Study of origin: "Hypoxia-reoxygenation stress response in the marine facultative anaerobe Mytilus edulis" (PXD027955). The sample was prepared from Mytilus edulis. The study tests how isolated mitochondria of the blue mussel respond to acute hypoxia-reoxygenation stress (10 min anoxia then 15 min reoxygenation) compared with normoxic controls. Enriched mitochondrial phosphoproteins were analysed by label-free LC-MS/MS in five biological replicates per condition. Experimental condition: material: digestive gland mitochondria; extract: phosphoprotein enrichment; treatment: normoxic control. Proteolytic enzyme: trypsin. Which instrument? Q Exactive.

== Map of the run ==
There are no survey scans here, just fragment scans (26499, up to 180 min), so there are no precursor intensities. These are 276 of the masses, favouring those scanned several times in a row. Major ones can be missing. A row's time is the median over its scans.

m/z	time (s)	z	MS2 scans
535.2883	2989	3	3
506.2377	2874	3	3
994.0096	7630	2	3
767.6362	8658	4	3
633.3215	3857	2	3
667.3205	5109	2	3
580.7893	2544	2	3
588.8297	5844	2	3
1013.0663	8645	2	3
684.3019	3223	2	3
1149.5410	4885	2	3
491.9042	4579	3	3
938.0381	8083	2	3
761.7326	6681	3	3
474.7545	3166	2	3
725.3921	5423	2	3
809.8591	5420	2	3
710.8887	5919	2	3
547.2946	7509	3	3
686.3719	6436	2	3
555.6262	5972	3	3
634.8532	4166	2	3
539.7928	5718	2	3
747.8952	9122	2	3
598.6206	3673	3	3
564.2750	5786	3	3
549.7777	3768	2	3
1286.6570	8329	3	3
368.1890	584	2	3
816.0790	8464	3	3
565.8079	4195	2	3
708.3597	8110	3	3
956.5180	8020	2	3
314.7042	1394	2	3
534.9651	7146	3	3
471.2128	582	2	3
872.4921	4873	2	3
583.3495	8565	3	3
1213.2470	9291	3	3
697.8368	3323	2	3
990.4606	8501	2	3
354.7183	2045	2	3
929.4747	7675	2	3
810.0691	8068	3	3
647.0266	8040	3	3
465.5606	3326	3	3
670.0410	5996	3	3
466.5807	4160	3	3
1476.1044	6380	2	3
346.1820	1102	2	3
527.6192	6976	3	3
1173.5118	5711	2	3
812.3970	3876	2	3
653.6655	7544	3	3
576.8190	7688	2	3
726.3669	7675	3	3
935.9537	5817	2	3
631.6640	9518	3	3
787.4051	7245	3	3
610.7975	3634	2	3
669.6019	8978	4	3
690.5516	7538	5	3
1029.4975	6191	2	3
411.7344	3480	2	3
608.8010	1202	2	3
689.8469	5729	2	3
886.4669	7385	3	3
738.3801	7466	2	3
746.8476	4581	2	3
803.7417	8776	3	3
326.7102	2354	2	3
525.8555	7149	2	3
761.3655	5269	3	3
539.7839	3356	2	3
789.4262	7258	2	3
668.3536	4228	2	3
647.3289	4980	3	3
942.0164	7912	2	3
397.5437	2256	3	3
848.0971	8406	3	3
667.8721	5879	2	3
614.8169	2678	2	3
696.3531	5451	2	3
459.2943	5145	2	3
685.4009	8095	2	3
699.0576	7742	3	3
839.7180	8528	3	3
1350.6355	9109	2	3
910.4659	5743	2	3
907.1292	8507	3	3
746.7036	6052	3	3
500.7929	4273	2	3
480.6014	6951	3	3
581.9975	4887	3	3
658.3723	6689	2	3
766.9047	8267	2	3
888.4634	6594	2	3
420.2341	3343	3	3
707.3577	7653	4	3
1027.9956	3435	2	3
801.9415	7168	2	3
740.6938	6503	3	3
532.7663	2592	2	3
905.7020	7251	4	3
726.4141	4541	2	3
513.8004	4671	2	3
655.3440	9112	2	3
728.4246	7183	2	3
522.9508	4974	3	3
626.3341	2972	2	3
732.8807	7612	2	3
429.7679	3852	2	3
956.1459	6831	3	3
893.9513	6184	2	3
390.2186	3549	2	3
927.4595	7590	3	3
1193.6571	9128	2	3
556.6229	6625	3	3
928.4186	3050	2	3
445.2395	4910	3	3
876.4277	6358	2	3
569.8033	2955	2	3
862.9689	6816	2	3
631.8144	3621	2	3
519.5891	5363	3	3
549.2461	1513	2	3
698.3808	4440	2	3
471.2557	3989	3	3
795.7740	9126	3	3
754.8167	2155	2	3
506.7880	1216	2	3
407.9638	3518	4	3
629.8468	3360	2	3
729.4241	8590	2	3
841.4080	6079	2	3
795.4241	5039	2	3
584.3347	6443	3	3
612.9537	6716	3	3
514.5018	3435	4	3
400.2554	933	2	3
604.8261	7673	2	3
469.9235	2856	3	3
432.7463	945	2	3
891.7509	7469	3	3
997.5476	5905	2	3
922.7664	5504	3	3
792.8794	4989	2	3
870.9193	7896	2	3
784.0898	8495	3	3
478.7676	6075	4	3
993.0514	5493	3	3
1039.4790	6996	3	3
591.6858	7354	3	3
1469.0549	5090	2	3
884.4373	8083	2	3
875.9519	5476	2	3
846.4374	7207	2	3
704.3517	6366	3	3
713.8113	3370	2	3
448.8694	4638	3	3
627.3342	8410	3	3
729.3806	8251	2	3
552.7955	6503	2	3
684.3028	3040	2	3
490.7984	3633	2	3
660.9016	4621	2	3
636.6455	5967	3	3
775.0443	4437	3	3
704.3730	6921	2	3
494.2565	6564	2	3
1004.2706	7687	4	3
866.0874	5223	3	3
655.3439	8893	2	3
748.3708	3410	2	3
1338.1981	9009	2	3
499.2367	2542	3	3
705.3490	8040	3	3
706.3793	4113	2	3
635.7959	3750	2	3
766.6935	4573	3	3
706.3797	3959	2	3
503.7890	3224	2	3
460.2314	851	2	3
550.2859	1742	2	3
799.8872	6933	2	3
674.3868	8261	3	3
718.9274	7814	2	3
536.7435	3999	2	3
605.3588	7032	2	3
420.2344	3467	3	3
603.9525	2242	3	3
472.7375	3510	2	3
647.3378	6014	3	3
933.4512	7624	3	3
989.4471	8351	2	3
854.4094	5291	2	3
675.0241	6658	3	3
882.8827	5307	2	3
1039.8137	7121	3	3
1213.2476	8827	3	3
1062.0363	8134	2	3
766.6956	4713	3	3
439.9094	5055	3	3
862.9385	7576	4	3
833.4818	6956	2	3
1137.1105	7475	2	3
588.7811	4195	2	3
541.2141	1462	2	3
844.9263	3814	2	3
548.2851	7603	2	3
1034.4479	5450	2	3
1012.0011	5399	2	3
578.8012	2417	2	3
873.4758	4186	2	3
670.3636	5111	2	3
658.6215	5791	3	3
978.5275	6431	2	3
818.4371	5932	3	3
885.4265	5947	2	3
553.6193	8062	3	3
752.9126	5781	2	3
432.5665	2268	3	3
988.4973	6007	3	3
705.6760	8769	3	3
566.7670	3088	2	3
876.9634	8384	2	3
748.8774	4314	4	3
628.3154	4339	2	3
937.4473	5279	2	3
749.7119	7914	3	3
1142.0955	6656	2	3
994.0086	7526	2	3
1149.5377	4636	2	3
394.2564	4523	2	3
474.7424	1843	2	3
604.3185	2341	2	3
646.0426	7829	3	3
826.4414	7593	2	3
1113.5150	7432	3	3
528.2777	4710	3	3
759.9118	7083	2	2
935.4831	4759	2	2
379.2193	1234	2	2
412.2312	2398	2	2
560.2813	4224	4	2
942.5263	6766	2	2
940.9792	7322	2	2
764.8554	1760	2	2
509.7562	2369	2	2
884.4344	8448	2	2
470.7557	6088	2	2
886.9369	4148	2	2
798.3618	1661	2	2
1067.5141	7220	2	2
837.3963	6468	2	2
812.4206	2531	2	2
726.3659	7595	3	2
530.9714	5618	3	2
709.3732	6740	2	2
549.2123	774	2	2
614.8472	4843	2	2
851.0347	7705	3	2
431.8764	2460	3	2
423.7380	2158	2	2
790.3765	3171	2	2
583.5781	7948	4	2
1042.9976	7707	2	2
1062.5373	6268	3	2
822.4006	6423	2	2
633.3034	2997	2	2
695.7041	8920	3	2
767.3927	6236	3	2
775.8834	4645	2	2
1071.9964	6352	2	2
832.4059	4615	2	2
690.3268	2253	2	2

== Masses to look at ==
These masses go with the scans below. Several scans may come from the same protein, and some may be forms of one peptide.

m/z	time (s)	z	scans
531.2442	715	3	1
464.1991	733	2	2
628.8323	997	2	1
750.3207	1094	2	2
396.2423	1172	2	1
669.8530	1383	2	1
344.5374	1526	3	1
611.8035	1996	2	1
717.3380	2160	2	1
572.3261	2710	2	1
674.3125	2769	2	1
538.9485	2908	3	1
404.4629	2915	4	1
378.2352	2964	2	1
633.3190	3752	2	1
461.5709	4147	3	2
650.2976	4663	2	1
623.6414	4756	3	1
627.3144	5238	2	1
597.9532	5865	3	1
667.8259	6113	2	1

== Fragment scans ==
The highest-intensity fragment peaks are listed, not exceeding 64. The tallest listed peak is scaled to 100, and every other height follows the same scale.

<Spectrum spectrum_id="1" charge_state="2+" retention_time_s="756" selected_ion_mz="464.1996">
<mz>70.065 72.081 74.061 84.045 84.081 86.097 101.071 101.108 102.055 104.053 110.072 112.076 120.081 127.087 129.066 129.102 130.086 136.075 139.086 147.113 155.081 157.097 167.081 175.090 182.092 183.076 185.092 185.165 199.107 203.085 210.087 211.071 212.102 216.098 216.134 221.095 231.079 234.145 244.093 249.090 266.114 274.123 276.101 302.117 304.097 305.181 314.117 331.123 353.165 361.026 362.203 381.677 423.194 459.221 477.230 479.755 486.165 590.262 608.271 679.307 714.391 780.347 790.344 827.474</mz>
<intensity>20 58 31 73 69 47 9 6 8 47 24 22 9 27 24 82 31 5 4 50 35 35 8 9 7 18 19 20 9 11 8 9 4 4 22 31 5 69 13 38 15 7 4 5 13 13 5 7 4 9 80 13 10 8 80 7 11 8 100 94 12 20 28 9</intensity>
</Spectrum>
Candidate peptides:
- M[+15.9949]TAMDGASK (99%)
From: F-ATPase gamma subunit (MEDL_4040, A0A8S3PYB2)
Marked peaks:
74.061	imm T
84.081	imm K-NH3
101.071	internal-GA-CO
101.108	imm K
104.053	imm M
129.066	internal-GA
129.102	y_1-H2O
130.086	y_1-NH3
147.113	y_1
175.090	internal-AM-CO
185.092	b_2-CH4SO
203.085	internal-AM
216.098	internal-GAS
216.134	y_2-H2O
221.095	a_2
231.079	b_2-H2O
234.145	y_2
244.093	internal-DGA
249.090	b_2
302.117	b_3-H2O
304.097	internal-MDG
305.181	y_3
331.123	internal-DGAS
362.203	y_4
381.677	y_8-H2O++
459.221	y_5-H2O
477.230	y_5
590.262	y_6-H2O
608.271	y_6
679.307	y_7
780.347	y_8

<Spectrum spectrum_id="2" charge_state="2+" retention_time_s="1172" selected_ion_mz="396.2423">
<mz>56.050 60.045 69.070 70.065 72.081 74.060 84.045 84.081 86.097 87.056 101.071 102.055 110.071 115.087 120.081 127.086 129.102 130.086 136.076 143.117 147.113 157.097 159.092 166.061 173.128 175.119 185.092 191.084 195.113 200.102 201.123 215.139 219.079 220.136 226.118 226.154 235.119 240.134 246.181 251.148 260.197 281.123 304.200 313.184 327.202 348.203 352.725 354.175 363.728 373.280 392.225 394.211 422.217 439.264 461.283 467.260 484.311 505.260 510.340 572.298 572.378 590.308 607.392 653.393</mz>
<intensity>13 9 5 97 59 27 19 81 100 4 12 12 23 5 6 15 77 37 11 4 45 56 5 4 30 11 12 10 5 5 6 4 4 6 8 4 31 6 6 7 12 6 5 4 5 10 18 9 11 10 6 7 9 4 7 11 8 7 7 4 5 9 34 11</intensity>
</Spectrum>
Candidate peptides:
- SPPHLLK (99%)
From: Polypeptide N-acetylgalactosaminyltransferase (MEDL_27625, A0A8S3RZH6)
Marked peaks:
60.045	a_1
70.065	imm P
84.081	imm K-NH3
86.097	imm L/I
110.071	imm H
129.102	y_1-H2O
130.086	y_1-NH3
147.113	y_1
157.097	a_2
185.092	b_2
195.113	internal-PP
235.119	internal-PH
251.148	internal-HL
260.197	y_2
304.200	y_5++
348.203	internal-PHL
352.725	y_6++
373.280	y_3
461.283	internal-PHLL
510.340	y_4
607.392	y_5

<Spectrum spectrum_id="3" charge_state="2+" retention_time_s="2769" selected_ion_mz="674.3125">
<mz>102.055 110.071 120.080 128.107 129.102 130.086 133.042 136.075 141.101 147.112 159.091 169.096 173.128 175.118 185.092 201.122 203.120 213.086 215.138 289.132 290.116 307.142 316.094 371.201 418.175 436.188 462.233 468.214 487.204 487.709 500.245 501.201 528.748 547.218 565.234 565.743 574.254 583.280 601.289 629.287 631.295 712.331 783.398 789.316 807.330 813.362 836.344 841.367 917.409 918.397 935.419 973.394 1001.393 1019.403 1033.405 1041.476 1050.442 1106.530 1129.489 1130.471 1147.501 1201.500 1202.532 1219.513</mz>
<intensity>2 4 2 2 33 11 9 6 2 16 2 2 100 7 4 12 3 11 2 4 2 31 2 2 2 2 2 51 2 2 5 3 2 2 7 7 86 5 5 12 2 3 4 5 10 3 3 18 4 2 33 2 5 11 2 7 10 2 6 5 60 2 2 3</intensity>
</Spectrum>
Candidate peptides:
- SLPDVRDEEC[+57.0215]K (99%)
From: Polypeptide N-acetylgalactosaminyltransferase (MEDL_27625, A0A8S3RZH6)
Marked peaks:
102.055	imm E
129.102	y_1-H2O
130.086	y_1-NH3
133.042	imm C(cam)
147.112	y_1
173.128	a_2
185.092	internal-PD-CO
201.122	b_2
213.086	internal-PD
289.132	y_2-H2O
290.116	y_2-NH3
307.142	y_2
371.201	internal-DVR
418.175	y_3-H2O
436.188	y_3
468.214	y_7++
500.245	internal-VRDE
547.218	y_4-H2O
565.234	y_4
565.743	y_9-NH3++
574.254	y_9++
583.280	internal-PDVRD
783.398	b_7
836.344	y_6
917.409	y_7-H2O
918.397	y_7-NH3
935.419	y_7
1041.476	b_9
1050.442	y_8
1129.489	y_9-H2O
1130.471	y_9-NH3
1147.501	y_9
1201.500	b_10

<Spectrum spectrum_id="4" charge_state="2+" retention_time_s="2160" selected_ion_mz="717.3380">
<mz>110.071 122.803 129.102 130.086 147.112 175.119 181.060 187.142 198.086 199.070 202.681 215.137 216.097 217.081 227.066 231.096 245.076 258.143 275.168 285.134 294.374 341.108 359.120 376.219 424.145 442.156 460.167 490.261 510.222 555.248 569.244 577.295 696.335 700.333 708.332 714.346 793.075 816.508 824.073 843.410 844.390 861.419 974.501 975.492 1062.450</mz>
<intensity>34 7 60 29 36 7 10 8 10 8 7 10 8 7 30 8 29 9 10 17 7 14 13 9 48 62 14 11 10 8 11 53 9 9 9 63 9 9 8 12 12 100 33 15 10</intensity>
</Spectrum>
Candidate peptides:
- EDNTIFHSNTQK (99%)
From: Polypeptide N-acetylgalactosaminyltransferase (MEDL_27625, A0A8S3RZH6)
Marked peaks:
110.071	imm H
129.102	y_1-H2O
130.086	y_1-NH3
147.112	y_1
187.142	internal-TI-CO
198.086	internal-NT-H2O
215.137	internal-TI
216.097	internal-NT
217.081	a_2
227.066	b_2-H2O
245.076	b_2
258.143	y_2-NH3
275.168	y_2
285.134	internal-FH
341.108	b_3-H2O
359.120	b_3
376.219	y_3
442.156	b_4-H2O
460.167	b_4
490.261	y_4
555.248	b_5-H2O
577.295	y_5
696.335	y_6-H2O
708.332	precursor-H2O++
714.346	y_6
843.410	y_7-H2O
844.390	y_7-NH3
861.419	y_7
974.501	y_8

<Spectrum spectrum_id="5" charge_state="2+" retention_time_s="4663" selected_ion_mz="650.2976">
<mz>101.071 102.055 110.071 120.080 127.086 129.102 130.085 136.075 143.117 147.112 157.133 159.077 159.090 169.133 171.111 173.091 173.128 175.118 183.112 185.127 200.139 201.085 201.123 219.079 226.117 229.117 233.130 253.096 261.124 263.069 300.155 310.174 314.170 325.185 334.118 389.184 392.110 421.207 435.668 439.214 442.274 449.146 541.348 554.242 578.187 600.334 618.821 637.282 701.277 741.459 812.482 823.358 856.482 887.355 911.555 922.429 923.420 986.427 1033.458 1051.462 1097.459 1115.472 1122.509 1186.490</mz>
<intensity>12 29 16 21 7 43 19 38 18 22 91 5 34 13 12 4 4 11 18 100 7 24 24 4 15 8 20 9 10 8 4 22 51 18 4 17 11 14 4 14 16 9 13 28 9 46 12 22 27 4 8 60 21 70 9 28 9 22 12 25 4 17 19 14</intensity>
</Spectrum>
Candidate peptides:
- LAEVWM[+15.9949]DEYK (99%)
From: Polypeptide N-acetylgalactosaminyltransferase (MEDL_27625, A0A8S3RZH6)
Marked peaks:
102.055	imm E
129.102	y_1-H2O
130.085	y_1-NH3
136.075	imm Y
147.112	y_1
157.133	a_2
159.090	imm W
173.091	internal-AE-CO
185.127	b_2
201.085	internal-AE
201.123	internal-EV-CO
229.117	internal-EV
263.069	internal-M[+15.9949]D
300.155	internal-AEV
310.174	y_2
314.170	b_3
334.118	internal-WM[+15.9949]
392.110	internal-M[+15.9949]DE
421.207	y_3-H2O
435.668	y_6-NH3++
439.214	y_3
449.146	internal-WM[+15.9949]D
554.242	y_4
578.187	internal-WM[+15.9949]DE
637.282	y_5-CH4SO
701.277	y_5
823.358	y_6-CH4SO
887.355	y_6
922.429	y_7-CH4SO
986.427	y_7
1051.462	y_8-CH4SO
1097.459	y_8-H2O
1115.472	y_8
1122.509	y_9-CH4SO

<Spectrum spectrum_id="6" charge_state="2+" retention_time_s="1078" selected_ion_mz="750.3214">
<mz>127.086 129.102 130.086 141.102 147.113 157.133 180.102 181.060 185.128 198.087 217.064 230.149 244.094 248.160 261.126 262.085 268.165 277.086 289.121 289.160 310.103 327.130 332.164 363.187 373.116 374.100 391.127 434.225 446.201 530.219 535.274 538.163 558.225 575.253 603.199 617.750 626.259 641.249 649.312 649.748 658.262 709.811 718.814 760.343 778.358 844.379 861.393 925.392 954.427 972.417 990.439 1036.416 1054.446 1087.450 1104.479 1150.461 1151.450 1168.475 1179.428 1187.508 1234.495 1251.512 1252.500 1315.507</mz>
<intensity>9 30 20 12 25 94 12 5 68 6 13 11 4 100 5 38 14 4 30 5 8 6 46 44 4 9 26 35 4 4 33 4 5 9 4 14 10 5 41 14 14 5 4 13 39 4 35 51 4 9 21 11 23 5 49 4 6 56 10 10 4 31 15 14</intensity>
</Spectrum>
Candidate peptides:
- AIM[+15.9949]NEM[+15.9949]ENTADTK (99%)
From: F-ATPase gamma subunit (MEDL_4040, A0A8S3PYB2)
Marked peaks:
129.102	y_1-H2O
130.086	y_1-NH3
147.113	y_1
157.133	a_2
185.128	b_2
230.149	y_2-H2O
244.094	internal-NE
248.160	y_2
261.126	internal-IM[+15.9949]
262.085	internal-M[+15.9949]N
268.165	b_3-CH4SO
277.086	internal-EM[+15.9949]
332.164	b_3
363.187	y_3
373.116	internal-M[+15.9949]NE-H2O
391.127	internal-M[+15.9949]NE
434.225	y_4
446.201	b_4
535.274	y_5
538.163	internal-M[+15.9949]NEM[+15.9949]
558.225	b_5-NH3
575.253	b_5
626.259	y_11-CH4SO++
649.312	y_6
649.748	y_11-NH3++
658.262	y_11++
760.343	y_7-H2O
778.358	y_7
861.393	y_8-CH4SO
925.392	y_8
990.439	y_9-CH4SO
1036.416	y_9-H2O
1054.446	y_9
1104.479	y_10-CH4SO
1150.461	y_10-H2O
1151.450	y_10-NH3
1168.475	y_10
1251.512	y_11-CH4SO
1252.500	b_11
1315.507	y_11

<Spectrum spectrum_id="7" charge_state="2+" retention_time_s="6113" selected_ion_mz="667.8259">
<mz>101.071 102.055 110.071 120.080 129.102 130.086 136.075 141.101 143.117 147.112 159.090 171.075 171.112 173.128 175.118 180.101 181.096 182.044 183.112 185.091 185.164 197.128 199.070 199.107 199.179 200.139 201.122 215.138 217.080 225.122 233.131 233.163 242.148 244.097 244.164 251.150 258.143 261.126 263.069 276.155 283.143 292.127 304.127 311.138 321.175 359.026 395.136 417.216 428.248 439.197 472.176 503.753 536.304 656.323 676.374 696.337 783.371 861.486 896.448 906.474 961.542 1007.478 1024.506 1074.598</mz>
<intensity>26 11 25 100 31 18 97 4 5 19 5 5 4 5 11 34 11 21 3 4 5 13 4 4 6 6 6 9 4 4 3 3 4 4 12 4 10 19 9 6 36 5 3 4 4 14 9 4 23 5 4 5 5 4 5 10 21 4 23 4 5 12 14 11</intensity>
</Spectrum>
Candidate peptides:
- FYQLSC[+57.0215]FIEK (99%)
From: Ubiquitin carboxyl-terminal hydrolase (MEDL_25581, A0A8S3RPP2)
Marked peaks:
101.071	imm Q
102.055	imm E
120.080	imm F
129.102	y_1-H2O
130.086	y_1-NH3
136.075	imm Y
147.112	y_1
173.128	internal-LS-CO
183.112	internal-LS-H2O
201.122	internal-LS
242.148	internal-QL
258.143	y_2-H2O
276.155	y_2
283.143	a_2
292.127	internal-YQ
311.138	b_2
395.136	internal-SC[+57.0215]F
439.197	b_3
503.753	y_8-H2O++
536.304	y_4
696.337	y_5
783.371	y_6
896.448	y_7
1007.478	y_8-NH3
1024.506	y_8

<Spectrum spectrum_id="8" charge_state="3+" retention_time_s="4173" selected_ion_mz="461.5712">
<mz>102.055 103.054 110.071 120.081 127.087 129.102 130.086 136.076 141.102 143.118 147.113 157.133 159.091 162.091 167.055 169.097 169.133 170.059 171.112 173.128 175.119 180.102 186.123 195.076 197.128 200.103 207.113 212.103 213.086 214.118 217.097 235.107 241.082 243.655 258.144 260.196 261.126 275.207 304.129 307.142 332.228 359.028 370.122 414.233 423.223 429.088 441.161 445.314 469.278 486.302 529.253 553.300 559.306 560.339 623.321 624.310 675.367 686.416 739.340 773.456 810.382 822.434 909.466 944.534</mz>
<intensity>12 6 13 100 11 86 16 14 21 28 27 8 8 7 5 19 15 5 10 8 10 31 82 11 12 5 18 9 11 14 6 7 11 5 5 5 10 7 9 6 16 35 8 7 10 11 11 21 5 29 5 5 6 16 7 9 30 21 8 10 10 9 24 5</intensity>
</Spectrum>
Candidate peptides:
- NVLM[+15.9949]SFN[+0.9840]DIGKK (99%)
From: F-ATPase gamma subunit (MEDL_4040, A0A8S3PYB2)
Marked peaks:
120.081	imm F
129.102	y_1-H2O
130.086	y_1-NH3
147.113	y_1
186.123	a_2
214.118	b_2
275.207	y_2
332.228	y_3
414.233	internal-DIGK
445.314	y_4
560.339	y_5
675.367	y_6
822.434	y_7
909.466	y_8

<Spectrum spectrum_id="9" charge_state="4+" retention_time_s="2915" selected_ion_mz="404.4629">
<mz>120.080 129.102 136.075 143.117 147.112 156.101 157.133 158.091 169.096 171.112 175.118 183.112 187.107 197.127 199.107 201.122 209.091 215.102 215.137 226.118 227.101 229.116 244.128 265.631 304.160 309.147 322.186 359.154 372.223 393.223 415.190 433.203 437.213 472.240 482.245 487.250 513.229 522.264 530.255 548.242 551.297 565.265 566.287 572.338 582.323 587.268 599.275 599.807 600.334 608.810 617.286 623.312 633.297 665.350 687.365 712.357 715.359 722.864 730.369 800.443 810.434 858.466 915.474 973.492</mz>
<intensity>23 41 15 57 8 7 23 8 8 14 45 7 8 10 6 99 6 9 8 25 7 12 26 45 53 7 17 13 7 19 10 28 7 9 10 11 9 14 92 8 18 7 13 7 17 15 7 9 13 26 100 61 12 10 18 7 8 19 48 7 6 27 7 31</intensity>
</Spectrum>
Candidate peptides:
- AVDIDKDKLSPEER (99%)
From: Polypeptide N-acetylgalactosaminyltransferase (MEDL_27625, A0A8S3RZH6)
Marked peaks:
143.117	a_2
158.091	y_1-NH3
171.112	b_2
175.118	y_1
183.112	internal-LS-H2O
187.107	internal-VD-CO
199.107	internal-PE-CO
201.122	internal-LS
209.091	internal-PE-H2O
215.102	internal-VD
227.101	internal-PE
229.116	internal-DI
244.128	internal-DK
265.631	y_4++
304.160	y_2
309.147	y_5++
359.154	internal-DKD
372.223	internal-KDK
415.190	y_3-H2O
433.203	y_3
472.240	internal-DIDK
482.245	y_12+++
487.250	y_8++
513.229	y_4-NH3
530.255	y_4
551.297	y_9++
599.275	y_5-H2O
599.807	y_10-H2O++
608.810	y_10++
617.286	y_5
665.350	y_11++
712.357	y_6-H2O
722.864	y_12++
730.369	y_6
858.466	y_7
973.492	y_8

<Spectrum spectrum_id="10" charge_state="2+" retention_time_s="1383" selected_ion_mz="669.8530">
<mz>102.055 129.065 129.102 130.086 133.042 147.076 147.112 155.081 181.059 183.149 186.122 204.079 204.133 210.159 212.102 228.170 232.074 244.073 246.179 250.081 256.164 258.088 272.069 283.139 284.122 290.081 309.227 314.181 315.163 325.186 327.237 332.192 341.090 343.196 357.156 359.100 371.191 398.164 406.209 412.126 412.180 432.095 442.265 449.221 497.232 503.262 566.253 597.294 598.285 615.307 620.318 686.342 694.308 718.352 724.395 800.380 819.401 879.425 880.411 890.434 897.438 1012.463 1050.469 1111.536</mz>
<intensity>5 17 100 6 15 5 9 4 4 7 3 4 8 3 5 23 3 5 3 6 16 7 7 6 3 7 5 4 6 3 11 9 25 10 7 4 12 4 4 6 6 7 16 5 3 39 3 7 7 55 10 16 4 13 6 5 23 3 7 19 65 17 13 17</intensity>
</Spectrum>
Candidate peptides:
- VKVDPNAPGEQGK (99%)
From: Polypeptide N-acetylgalactosaminyltransferase (MEDL_27625, A0A8S3RZH6)
Marked peaks:
102.055	imm E
129.102	y_1-H2O
130.086	y_1-NH3
147.112	y_1
155.081	internal-PG
186.122	y_2-H2O
204.133	y_2
210.159	b_2-H2O
212.102	internal-PN
228.170	b_2
283.139	internal-PNA
284.122	internal-PGE
309.227	b_3-H2O
314.181	y_3-H2O
315.163	y_3-NH3
327.237	b_3
332.192	y_3
343.196	internal-KVD
398.164	internal-DPNA
412.180	internal-PGEQ
442.265	b_4
449.221	y_9++
566.253	internal-PNAPGE
597.294	y_6-H2O
598.285	y_6-NH3
615.307	y_6
620.318	y_12++
686.342	y_7
724.395	b_7
800.380	y_8
879.425	y_9-H2O
880.411	y_9-NH3
897.438	y_9
1012.463	y_10
1111.536	y_11

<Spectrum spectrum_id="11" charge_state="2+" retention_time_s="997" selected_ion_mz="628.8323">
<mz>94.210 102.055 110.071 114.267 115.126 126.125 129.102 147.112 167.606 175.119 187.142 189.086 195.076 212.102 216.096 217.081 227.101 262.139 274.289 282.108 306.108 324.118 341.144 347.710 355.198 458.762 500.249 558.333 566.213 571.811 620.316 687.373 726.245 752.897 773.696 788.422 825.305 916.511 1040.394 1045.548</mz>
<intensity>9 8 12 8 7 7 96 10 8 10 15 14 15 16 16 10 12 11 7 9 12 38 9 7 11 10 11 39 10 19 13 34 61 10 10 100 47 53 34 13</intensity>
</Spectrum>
Candidate peptides:
- NPEKTEAAIQR (99%)
From: LRRC16 (MEDL_34273, A0A8S3SGV3)
Marked peaks:
102.055	imm E
175.119	y_1
195.076	b_2-NH3
212.102	b_2
227.101	internal-PE
324.118	b_3-NH3
341.144	b_3
355.198	internal-PEK
458.762	y_8++
558.333	y_5
571.811	y_10++
620.316	precursor-NH3++
687.373	y_6
788.422	y_7
916.511	y_8
1045.548	y_9

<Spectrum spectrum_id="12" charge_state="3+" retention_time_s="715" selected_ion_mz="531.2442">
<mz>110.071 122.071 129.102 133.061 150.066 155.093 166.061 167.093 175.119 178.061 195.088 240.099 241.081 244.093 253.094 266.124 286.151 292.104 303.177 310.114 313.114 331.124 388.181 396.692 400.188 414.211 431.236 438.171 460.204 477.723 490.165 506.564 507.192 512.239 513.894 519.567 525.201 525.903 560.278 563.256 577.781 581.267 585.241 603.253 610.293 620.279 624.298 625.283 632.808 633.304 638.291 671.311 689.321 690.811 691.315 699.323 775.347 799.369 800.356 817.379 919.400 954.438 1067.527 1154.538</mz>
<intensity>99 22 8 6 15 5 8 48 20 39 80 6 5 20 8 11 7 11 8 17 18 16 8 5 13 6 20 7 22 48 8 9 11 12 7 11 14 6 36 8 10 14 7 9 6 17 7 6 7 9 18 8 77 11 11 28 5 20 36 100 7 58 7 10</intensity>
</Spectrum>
Candidate peptides:
- GHDQSIHQEEQQR (99%)
From: Polypeptide N-acetylgalactosaminyltransferase (MEDL_27625, A0A8S3RZH6)
Marked peaks:
110.071	imm H
167.093	a_2
175.119	y_1
195.088	b_2
244.093	internal-DQ
253.094	internal-HD
266.124	internal-HQ
286.151	y_2-NH3
292.104	b_3-H2O
303.177	y_2
310.114	b_3
313.114	internal-DQS-H2O
331.124	internal-DQS
388.181	b_7++
400.188	y_6-H2O++
414.211	y_3-NH3
431.236	y_3
438.171	b_4
477.723	y_7++
507.192	b_5-H2O
512.239	y_12+++
525.201	b_5
560.278	y_4
577.781	y_9++
610.293	a_6
620.279	b_6-H2O
632.808	y_10-H2O++
633.304	y_10-H2O++ M+1
638.291	b_6
671.311	y_5-H2O
689.321	y_5
690.811	y_11-NH3++
691.315	y_11-NH3++ M+1
699.323	y_11++
775.347	b_7
799.369	y_6-H2O
800.356	y_6-NH3
817.379	y_6
954.438	y_7
1067.527	y_8

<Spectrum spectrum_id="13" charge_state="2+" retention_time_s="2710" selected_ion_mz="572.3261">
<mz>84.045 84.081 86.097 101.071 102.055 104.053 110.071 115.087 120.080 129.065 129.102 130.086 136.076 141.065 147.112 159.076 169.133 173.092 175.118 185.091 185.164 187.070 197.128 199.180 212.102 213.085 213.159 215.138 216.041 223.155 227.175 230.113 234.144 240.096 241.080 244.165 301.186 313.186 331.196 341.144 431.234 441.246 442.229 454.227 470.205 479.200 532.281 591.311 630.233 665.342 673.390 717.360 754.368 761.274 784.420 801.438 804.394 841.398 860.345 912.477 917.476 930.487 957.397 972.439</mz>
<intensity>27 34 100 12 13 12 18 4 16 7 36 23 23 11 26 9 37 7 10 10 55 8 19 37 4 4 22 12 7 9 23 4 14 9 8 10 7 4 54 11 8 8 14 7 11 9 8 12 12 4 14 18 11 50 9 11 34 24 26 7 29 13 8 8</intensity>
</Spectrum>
Candidate peptides:
- VLEQTLQPSK at M+1 (99%)
From: LRRC16 (MEDL_34273, A0A8S3SGV3)
Marked peaks:
84.045	imm E-H2O
84.081	imm K-NH3
86.097	imm L/I
101.071	imm Q
102.055	imm E
129.102	y_1-H2O
130.086	y_1-NH3
147.112	y_1
185.164	a_2
213.159	b_2
234.144	y_2
313.186	y_3-H2O
331.196	y_3
441.246	y_4-H2O
442.229	y_4-NH3
673.390	y_6
784.420	y_7-NH3
801.438	y_7
912.477	y_8-H2O
930.487	y_8

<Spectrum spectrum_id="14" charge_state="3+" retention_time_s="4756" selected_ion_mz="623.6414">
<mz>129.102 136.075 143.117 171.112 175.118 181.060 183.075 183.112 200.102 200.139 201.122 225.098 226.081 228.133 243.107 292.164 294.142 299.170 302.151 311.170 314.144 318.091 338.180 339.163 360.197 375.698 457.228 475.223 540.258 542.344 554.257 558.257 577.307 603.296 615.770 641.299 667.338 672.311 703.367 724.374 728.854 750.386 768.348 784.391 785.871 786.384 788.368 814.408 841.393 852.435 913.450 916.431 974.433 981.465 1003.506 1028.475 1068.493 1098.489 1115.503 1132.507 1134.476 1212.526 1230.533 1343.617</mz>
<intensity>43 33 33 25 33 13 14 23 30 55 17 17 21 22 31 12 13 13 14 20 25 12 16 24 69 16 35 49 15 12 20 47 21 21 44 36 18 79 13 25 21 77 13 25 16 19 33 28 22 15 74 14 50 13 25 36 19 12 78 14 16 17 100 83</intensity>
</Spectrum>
Candidate peptides:
- VAQNILDSDYKFDNAR (99%)
From: F-ATPase gamma subunit (MEDL_4040, A0A8S3PYB2)
Marked peaks:
136.075	imm Y
143.117	a_2
171.112	b_2
175.118	y_1
200.102	internal-AQ
200.139	internal-NI-CO
228.133	internal-NI
243.107	internal-QN
292.164	internal-YK
299.170	b_3
314.144	internal-AQN
318.091	internal-DSD
360.197	y_3
375.698	y_6++
457.228	y_7++
475.223	y_4
554.257	internal-DYKF
558.257	y_9++
615.770	y_10++
672.311	y_11++
728.854	y_12++
750.386	y_6
785.871	y_13++
841.393	y_14-NH3++
913.450	y_7
1028.475	y_8
1098.489	y_9-NH3
1115.503	y_9
1212.526	y_10-H2O
1230.533	y_10
1343.617	y_11

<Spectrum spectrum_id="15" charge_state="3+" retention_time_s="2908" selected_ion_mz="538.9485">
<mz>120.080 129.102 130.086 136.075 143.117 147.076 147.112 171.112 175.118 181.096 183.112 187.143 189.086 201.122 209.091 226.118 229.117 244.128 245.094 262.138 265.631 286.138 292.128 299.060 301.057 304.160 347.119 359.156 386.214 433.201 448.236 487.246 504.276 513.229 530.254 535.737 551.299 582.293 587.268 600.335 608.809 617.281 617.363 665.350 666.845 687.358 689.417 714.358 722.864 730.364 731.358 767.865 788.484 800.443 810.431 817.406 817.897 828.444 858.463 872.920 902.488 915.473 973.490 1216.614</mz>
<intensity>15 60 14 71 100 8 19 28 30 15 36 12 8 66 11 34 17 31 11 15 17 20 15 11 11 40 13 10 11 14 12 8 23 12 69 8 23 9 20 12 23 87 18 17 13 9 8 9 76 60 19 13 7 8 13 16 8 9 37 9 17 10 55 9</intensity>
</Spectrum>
Same neutral mass as scan 9, in a different charge state and at about the same time. Shared peaks include scan 9's y_6, y_7, y_8, y_8++, y_9++, y_10++, y_11++ and y_12++.
Candidate peptides:
- AVDIDKDKLSPEER (99%)
From: Polypeptide N-acetylgalactosaminyltransferase (MEDL_27625, A0A8S3RZH6)
Marked peaks:
143.117	a_2
171.112	b_2
175.118	y_1
183.112	internal-LS-H2O
201.122	internal-LS
229.117	internal-DI
244.128	internal-DK
265.631	y_4++
286.138	b_3
304.160	y_2
359.156	internal-DKD
433.201	y_3
487.246	y_8++
513.229	y_4-NH3
530.254	y_4
551.299	y_9++
608.809	y_10++
617.281	y_5
665.350	y_11++
714.358	y_12-NH3++
722.864	y_12++
730.364	y_6
858.463	y_7
973.490	y_8
1216.614	y_10

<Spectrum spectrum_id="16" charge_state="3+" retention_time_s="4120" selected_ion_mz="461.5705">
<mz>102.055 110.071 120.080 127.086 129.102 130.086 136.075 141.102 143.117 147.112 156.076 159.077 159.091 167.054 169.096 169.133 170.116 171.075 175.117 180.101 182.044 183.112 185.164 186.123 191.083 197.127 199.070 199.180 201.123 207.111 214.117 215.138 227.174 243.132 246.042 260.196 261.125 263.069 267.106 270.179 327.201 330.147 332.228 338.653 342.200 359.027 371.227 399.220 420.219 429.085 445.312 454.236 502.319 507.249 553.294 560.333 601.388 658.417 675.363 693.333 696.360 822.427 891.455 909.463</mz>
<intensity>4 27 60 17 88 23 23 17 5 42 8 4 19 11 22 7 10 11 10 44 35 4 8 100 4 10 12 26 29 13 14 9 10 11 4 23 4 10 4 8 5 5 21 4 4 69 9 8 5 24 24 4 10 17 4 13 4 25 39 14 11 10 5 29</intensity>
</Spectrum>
Same precursor as scan 8. Shared peaks include that scan's b_2, y_1, y_3, y_4, y_5, y_6, y_7 and y_8.
Candidate peptides:
- NVLM[+15.9949]SFN[+0.9840]DIGKK (99%)
From: F-ATPase gamma subunit (MEDL_4040, A0A8S3PYB2)
Marked peaks:
120.080	imm F
129.102	y_1-H2O
130.086	y_1-NH3
147.112	y_1
186.123	a_2
214.117	b_2
327.201	b_3
332.228	y_3
445.312	y_4
560.333	y_5
675.363	y_6
822.427	y_7
891.455	y_8-H2O
909.463	y_8

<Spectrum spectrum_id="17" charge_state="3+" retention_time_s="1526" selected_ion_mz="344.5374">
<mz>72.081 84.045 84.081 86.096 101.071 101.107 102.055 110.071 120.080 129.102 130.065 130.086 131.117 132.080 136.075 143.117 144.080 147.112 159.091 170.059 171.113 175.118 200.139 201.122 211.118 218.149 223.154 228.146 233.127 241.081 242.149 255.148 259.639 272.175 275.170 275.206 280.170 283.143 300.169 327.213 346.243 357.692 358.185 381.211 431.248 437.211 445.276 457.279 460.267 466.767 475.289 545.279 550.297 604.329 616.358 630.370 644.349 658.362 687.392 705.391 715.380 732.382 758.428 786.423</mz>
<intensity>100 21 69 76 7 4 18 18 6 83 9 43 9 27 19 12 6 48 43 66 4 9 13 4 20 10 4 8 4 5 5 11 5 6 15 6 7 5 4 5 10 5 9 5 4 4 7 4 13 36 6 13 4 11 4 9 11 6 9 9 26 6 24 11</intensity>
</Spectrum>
Candidate peptides:
- VARPYGLGAK (99%)
From: F-ATPase gamma subunit (MEDL_4040, A0A8S3PYB2)
Marked peaks:
72.081	imm V
84.081	imm K-NH3
86.096	imm L/I
101.107	imm K
129.102	y_1-H2O
130.086	y_1-NH3
136.075	imm Y
143.117	a_2
147.112	y_1
171.113	b_2
200.139	y_2-H2O
201.122	y_2-NH3
218.149	y_2
242.149	internal-LGA
275.170	y_3
327.213	b_3
431.248	y_8++
445.276	y_5
466.767	y_9++
616.358	a_6
644.349	b_6
705.391	y_7
Likely co-fragmented peptide: WLQEEAKK, 3+, precursor 344.52. Ions: y_2 275.206, b_2 300.169, y_3 346.243, y_4 475.289, y_5 604.329, y_6 732.382

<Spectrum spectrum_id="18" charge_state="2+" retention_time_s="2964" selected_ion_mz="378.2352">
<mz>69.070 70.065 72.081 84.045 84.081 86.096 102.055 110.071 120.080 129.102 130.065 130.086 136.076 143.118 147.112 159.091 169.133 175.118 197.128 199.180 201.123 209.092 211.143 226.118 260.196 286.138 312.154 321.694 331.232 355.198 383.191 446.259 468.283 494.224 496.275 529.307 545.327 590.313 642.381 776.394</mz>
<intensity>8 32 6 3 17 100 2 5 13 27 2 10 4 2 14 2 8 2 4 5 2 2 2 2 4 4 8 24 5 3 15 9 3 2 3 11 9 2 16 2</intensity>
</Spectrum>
Candidate peptides:
- IPVDALK (99%)
From: LRRC16 (MEDL_34273, A0A8S3SGV3)
Marked peaks:
70.065	imm P
72.081	imm V
84.081	imm K-NH3
86.096	imm L/I
129.102	y_1-H2O
130.086	y_1-NH3
147.112	y_1
169.133	internal-PV-CO
197.128	internal-PV
211.143	b_2
260.196	y_2
286.138	internal-VDA
312.154	internal-PVD
321.694	y_6++
331.232	y_3
383.191	internal-PVDA
446.259	y_4
468.283	a_5
496.275	b_5
545.327	y_5
642.381	y_6

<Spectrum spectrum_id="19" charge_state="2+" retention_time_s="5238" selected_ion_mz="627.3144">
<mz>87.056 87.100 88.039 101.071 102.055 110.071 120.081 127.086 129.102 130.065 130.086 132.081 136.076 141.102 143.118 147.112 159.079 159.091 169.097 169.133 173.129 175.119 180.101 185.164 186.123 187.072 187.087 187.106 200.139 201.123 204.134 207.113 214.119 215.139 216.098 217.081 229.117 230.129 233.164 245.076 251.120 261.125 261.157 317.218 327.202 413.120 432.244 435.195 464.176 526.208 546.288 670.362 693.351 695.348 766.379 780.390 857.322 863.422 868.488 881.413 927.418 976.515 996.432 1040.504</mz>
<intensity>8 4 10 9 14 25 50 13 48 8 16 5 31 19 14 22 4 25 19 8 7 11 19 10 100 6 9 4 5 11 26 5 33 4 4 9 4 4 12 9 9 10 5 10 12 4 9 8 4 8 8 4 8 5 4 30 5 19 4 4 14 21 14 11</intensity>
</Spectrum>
Relative to scan 16, this peptide measures about 129.08 Da lighter. Recurring here: scan 16's b_2, b_3 and y_1. Shifted by that mass: scan 16's y_6 to 546.288 (y_5 here), y_7 to 693.351 (y_6 here), y_8 to 780.390 (y_7 here).
Candidate peptides:
- NVLM[+15.9949]SFNDIGK (99%)
From: F-ATPase gamma subunit (MEDL_4040, A0A8S3PYB2)
Marked peaks:
87.056	a_1
88.039	imm D
120.081	imm F
129.102	y_1-H2O
130.086	y_1-NH3
147.112	y_1
186.123	a_2
187.106	y_2-NH3
201.123	internal-DI-CO
204.134	y_2
214.119	b_2
229.117	internal-DI
261.125	internal-LM[+15.9949]
317.218	y_3
327.202	b_3
432.244	y_4
464.176	internal-SFND
546.288	y_5
693.351	y_6
780.390	y_7
863.422	y_8-CH4SO
927.418	y_8
1040.504	y_9

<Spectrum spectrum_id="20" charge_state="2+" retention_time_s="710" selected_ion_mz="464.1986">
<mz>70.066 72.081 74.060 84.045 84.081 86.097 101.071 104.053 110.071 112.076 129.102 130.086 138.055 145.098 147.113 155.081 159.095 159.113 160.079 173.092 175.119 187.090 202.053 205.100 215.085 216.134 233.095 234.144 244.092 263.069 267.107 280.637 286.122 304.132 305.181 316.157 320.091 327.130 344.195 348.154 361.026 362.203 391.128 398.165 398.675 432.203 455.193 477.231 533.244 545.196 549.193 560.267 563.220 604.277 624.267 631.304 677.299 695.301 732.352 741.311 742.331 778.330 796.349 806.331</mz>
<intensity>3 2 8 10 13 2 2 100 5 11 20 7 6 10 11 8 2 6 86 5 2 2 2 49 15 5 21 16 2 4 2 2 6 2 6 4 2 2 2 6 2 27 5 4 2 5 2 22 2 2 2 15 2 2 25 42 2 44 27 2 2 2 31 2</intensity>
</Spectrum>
Same precursor as scan 1. A modification may sit on another residue here, which would move the fragments between the two sites. The peaks in common include that scan's y_1, y_2, y_3, y_4 and y_5.
Candidate peptides:
- MTAM[+15.9949]DGASK (99%)
From: F-ATPase gamma subunit (MEDL_4040, A0A8S3PYB2)
Marked peaks:
74.060	imm T
84.081	imm K-NH3
104.053	imm M
129.102	y_1-H2O
130.086	y_1-NH3
147.113	y_1
173.092	y_4-NH3++
205.100	a_2
215.085	b_2-H2O
216.134	y_2-H2O
233.095	b_2
234.144	y_2
244.092	internal-DGA
263.069	internal-M[+15.9949]D
286.122	b_3-H2O
304.132	b_3
305.181	y_3
316.157	y_7-CH4SO++
320.091	internal-M[+15.9949]DG
344.195	y_4-H2O
348.154	y_7++
362.203	y_4
391.128	internal-AM[+15.9949]DG
398.675	y_8++
455.193	precursor-H2O++
477.231	y_5
560.267	y_6-CH4SO
624.267	y_6
631.304	y_7-CH4SO
695.301	y_7
732.352	y_8-CH4SO
796.349	y_8

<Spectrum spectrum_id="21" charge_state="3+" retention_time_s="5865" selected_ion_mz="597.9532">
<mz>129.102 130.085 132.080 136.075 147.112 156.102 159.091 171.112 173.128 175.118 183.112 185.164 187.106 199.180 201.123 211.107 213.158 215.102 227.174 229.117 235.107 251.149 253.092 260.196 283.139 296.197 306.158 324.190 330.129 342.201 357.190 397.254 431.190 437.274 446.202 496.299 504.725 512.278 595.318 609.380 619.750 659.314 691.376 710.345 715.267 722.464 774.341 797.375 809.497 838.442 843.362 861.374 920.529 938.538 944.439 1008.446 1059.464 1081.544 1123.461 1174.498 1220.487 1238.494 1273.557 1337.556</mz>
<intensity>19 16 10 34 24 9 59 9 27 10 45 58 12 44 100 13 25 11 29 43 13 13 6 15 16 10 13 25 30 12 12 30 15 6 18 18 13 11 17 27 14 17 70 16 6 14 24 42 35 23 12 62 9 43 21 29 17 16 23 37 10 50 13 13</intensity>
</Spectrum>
Candidate peptides:
- EVILVDDFSDM[+15.9949]DHLK (99%)
From: Polypeptide N-acetylgalactosaminyltransferase (MEDL_27625, A0A8S3RZH6)
Marked peaks:
129.102	y_1-H2O
130.085	y_1-NH3
147.112	y_1
201.123	a_2
211.107	b_2-H2O
229.117	b_2
260.196	y_2
324.190	b_3-H2O
330.129	internal-VDD
342.201	b_3
397.254	y_3
431.190	y_7++
437.274	b_4-H2O
504.725	y_8++
512.278	y_4
595.318	y_5-CH4SO
619.750	y_10++
659.314	y_5
710.345	y_6-CH4SO
774.341	y_6
797.375	y_7-CH4SO
843.362	y_7-H2O
861.374	y_7
944.439	y_8-CH4SO
1008.446	y_8
1059.464	y_9-CH4SO
1123.461	y_9
1174.498	y_10-CH4SO
1220.487	y_10-H2O
1238.494	y_10
1273.557	y_11-CH4SO
1337.556	y_11

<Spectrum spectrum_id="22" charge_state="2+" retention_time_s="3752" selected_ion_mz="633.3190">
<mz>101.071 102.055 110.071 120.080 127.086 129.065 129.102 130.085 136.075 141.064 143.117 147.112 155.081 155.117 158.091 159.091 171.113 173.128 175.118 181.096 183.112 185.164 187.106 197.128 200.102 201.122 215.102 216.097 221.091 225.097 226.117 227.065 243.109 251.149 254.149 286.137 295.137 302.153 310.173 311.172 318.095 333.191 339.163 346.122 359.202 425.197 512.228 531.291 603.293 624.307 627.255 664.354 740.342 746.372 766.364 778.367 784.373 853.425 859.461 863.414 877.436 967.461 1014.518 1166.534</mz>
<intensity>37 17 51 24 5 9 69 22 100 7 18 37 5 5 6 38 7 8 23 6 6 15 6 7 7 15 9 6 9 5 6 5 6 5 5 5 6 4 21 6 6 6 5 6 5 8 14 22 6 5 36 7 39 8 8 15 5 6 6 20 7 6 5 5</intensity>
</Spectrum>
Compared with scan 14, this peptide measures about 603.28 Da lighter. Recurring here: that scan's b_2. Moved by the same mass: that scan's y_6 to 147.112 (y_1 here), y_7 to 310.173 (y_2 here), y_8 to 425.197 (y_3 here), y_9 to 512.228 (y_4 here), y_10 to 627.255 (y_5 here).
Candidate peptides:
- VAQNILDSDYK (99%)
From: F-ATPase gamma subunit (MEDL_4040, A0A8S3PYB2)
Marked peaks:
101.071	imm Q
129.102	y_1-H2O
130.085	y_1-NH3
136.075	imm Y
143.117	a_2
147.112	y_1
171.113	b_2
310.173	y_2
425.197	y_3
512.228	y_4
624.307	precursor-H2O++
627.255	y_5
740.342	y_6
853.425	y_7
967.461	y_8

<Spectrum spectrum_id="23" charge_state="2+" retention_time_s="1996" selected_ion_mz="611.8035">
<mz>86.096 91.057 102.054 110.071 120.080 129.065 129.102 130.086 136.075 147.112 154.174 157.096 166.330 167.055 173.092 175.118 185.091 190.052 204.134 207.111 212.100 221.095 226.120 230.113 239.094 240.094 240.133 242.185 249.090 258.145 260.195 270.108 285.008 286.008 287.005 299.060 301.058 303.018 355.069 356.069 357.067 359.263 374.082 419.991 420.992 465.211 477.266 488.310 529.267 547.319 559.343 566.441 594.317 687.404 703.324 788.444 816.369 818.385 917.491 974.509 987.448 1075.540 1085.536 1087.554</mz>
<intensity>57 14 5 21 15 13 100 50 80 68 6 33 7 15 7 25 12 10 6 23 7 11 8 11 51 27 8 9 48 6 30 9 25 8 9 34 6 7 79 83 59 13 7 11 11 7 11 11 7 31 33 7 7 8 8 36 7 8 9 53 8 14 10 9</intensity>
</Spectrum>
Candidate peptides:
- M[+15.9949]TGETQAEVLK (99%)
From: LRRC16 (MEDL_34273, A0A8S3SGV3)
Marked peaks:
86.096	imm L/I
102.054	imm E
129.102	y_1-H2O
130.086	y_1-NH3
147.112	y_1
185.091	b_2-CH4SO
221.095	a_2
242.185	y_2-H2O
249.090	b_2
260.195	y_2
359.263	y_3
488.310	y_4
559.343	y_5
687.404	y_6
788.444	y_7
917.491	y_8
974.509	y_9

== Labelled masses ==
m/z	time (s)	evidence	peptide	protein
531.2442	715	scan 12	GHDQSIHQEEQQR	Polypeptide N-acetylgalactosaminyltransferase (A0A8S3RZH6)
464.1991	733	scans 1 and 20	MTAM[+15.9949]DGASK	F-ATPase gamma subunit (A0A8S3PYB2)
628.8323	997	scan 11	NPEKTEAAIQR	LRRC16 (A0A8S3SGV3)
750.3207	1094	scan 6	AIM[+15.9949]NEM[+15.9949]ENTADTK	F-ATPase gamma subunit (A0A8S3PYB2)
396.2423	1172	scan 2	SPPHLLK	Polypeptide N-acetylgalactosaminyltransferase (A0A8S3RZH6)
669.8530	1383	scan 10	VKVDPNAPGEQGK	Polypeptide N-acetylgalactosaminyltransferase (A0A8S3RZH6)
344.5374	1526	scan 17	VARPYGLGAK	F-ATPase gamma subunit (A0A8S3PYB2)
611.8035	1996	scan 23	M[+15.9949]TGETQAEVLK	LRRC16 (A0A8S3SGV3)
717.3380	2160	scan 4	EDNTIFHSNTQK	Polypeptide N-acetylgalactosaminyltransferase (A0A8S3RZH6)
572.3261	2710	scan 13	VLEQTLQPSK at M+1	LRRC16 (A0A8S3SGV3)
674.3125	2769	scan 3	SLPDVRDEEC[+57.0215]K	Polypeptide N-acetylgalactosaminyltransferase (A0A8S3RZH6)
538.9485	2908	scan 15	AVDIDKDKLSPEER	Polypeptide N-acetylgalactosaminyltransferase (A0A8S3RZH6)
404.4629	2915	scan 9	AVDIDKDKLSPEER	Polypeptide N-acetylgalactosaminyltransferase (A0A8S3RZH6)
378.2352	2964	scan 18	IPVDALK	LRRC16 (A0A8S3SGV3)
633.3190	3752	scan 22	VAQNILDSDYK	F-ATPase gamma subunit (A0A8S3PYB2)
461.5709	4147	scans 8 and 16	NVLM[+15.9949]SFN[+0.9840]DIGKK	F-ATPase gamma subunit (A0A8S3PYB2)
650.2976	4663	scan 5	LAEVWM[+15.9949]DEYK	Polypeptide N-acetylgalactosaminyltransferase (A0A8S3RZH6)
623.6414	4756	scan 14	VAQNILDSDYKFDNAR	F-ATPase gamma subunit (A0A8S3PYB2)
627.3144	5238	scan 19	NVLM[+15.9949]SFNDIGK	F-ATPase gamma subunit (A0A8S3PYB2)
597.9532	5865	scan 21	EVILVDDFSDM[+15.9949]DHLK	Polypeptide N-acetylgalactosaminyltransferase (A0A8S3RZH6)
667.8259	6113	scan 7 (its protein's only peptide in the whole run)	FYQLSC[+57.0215]FIEK	Ubiquitin carboxyl-terminal hydrolase (A0A8S3RPP2) (rests on one peptide)

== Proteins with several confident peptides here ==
- Scans 1, 6, 8, 14, 16, 17, 19, 20 and 22: 7 peptides of F-ATPase gamma subunit (MEDL_4040, A0A8S3PYB2). These scans cover residues 58-67, 93-105, 124-135, 145-160 and 230-238 of its 273 residues.
- Scans 2, 3, 4, 5, 9, 10, 12, 15 and 21: 8 peptides of Polypeptide N-acetylgalactosaminyltransferase (MEDL_27625, A0A8S3RZH6). These scans cover residues 68-80, 131-157, 182-192, 228-249, 795-804 and 936-947 of its 978 residues.
- Scans 11, 13, 18 and 23: 4 peptides of LRRC16 (MEDL_34273, A0A8S3SGV3). These scans cover residues 172-182, 378-384, 542-552 and 1259-1268 of its 1363 residues.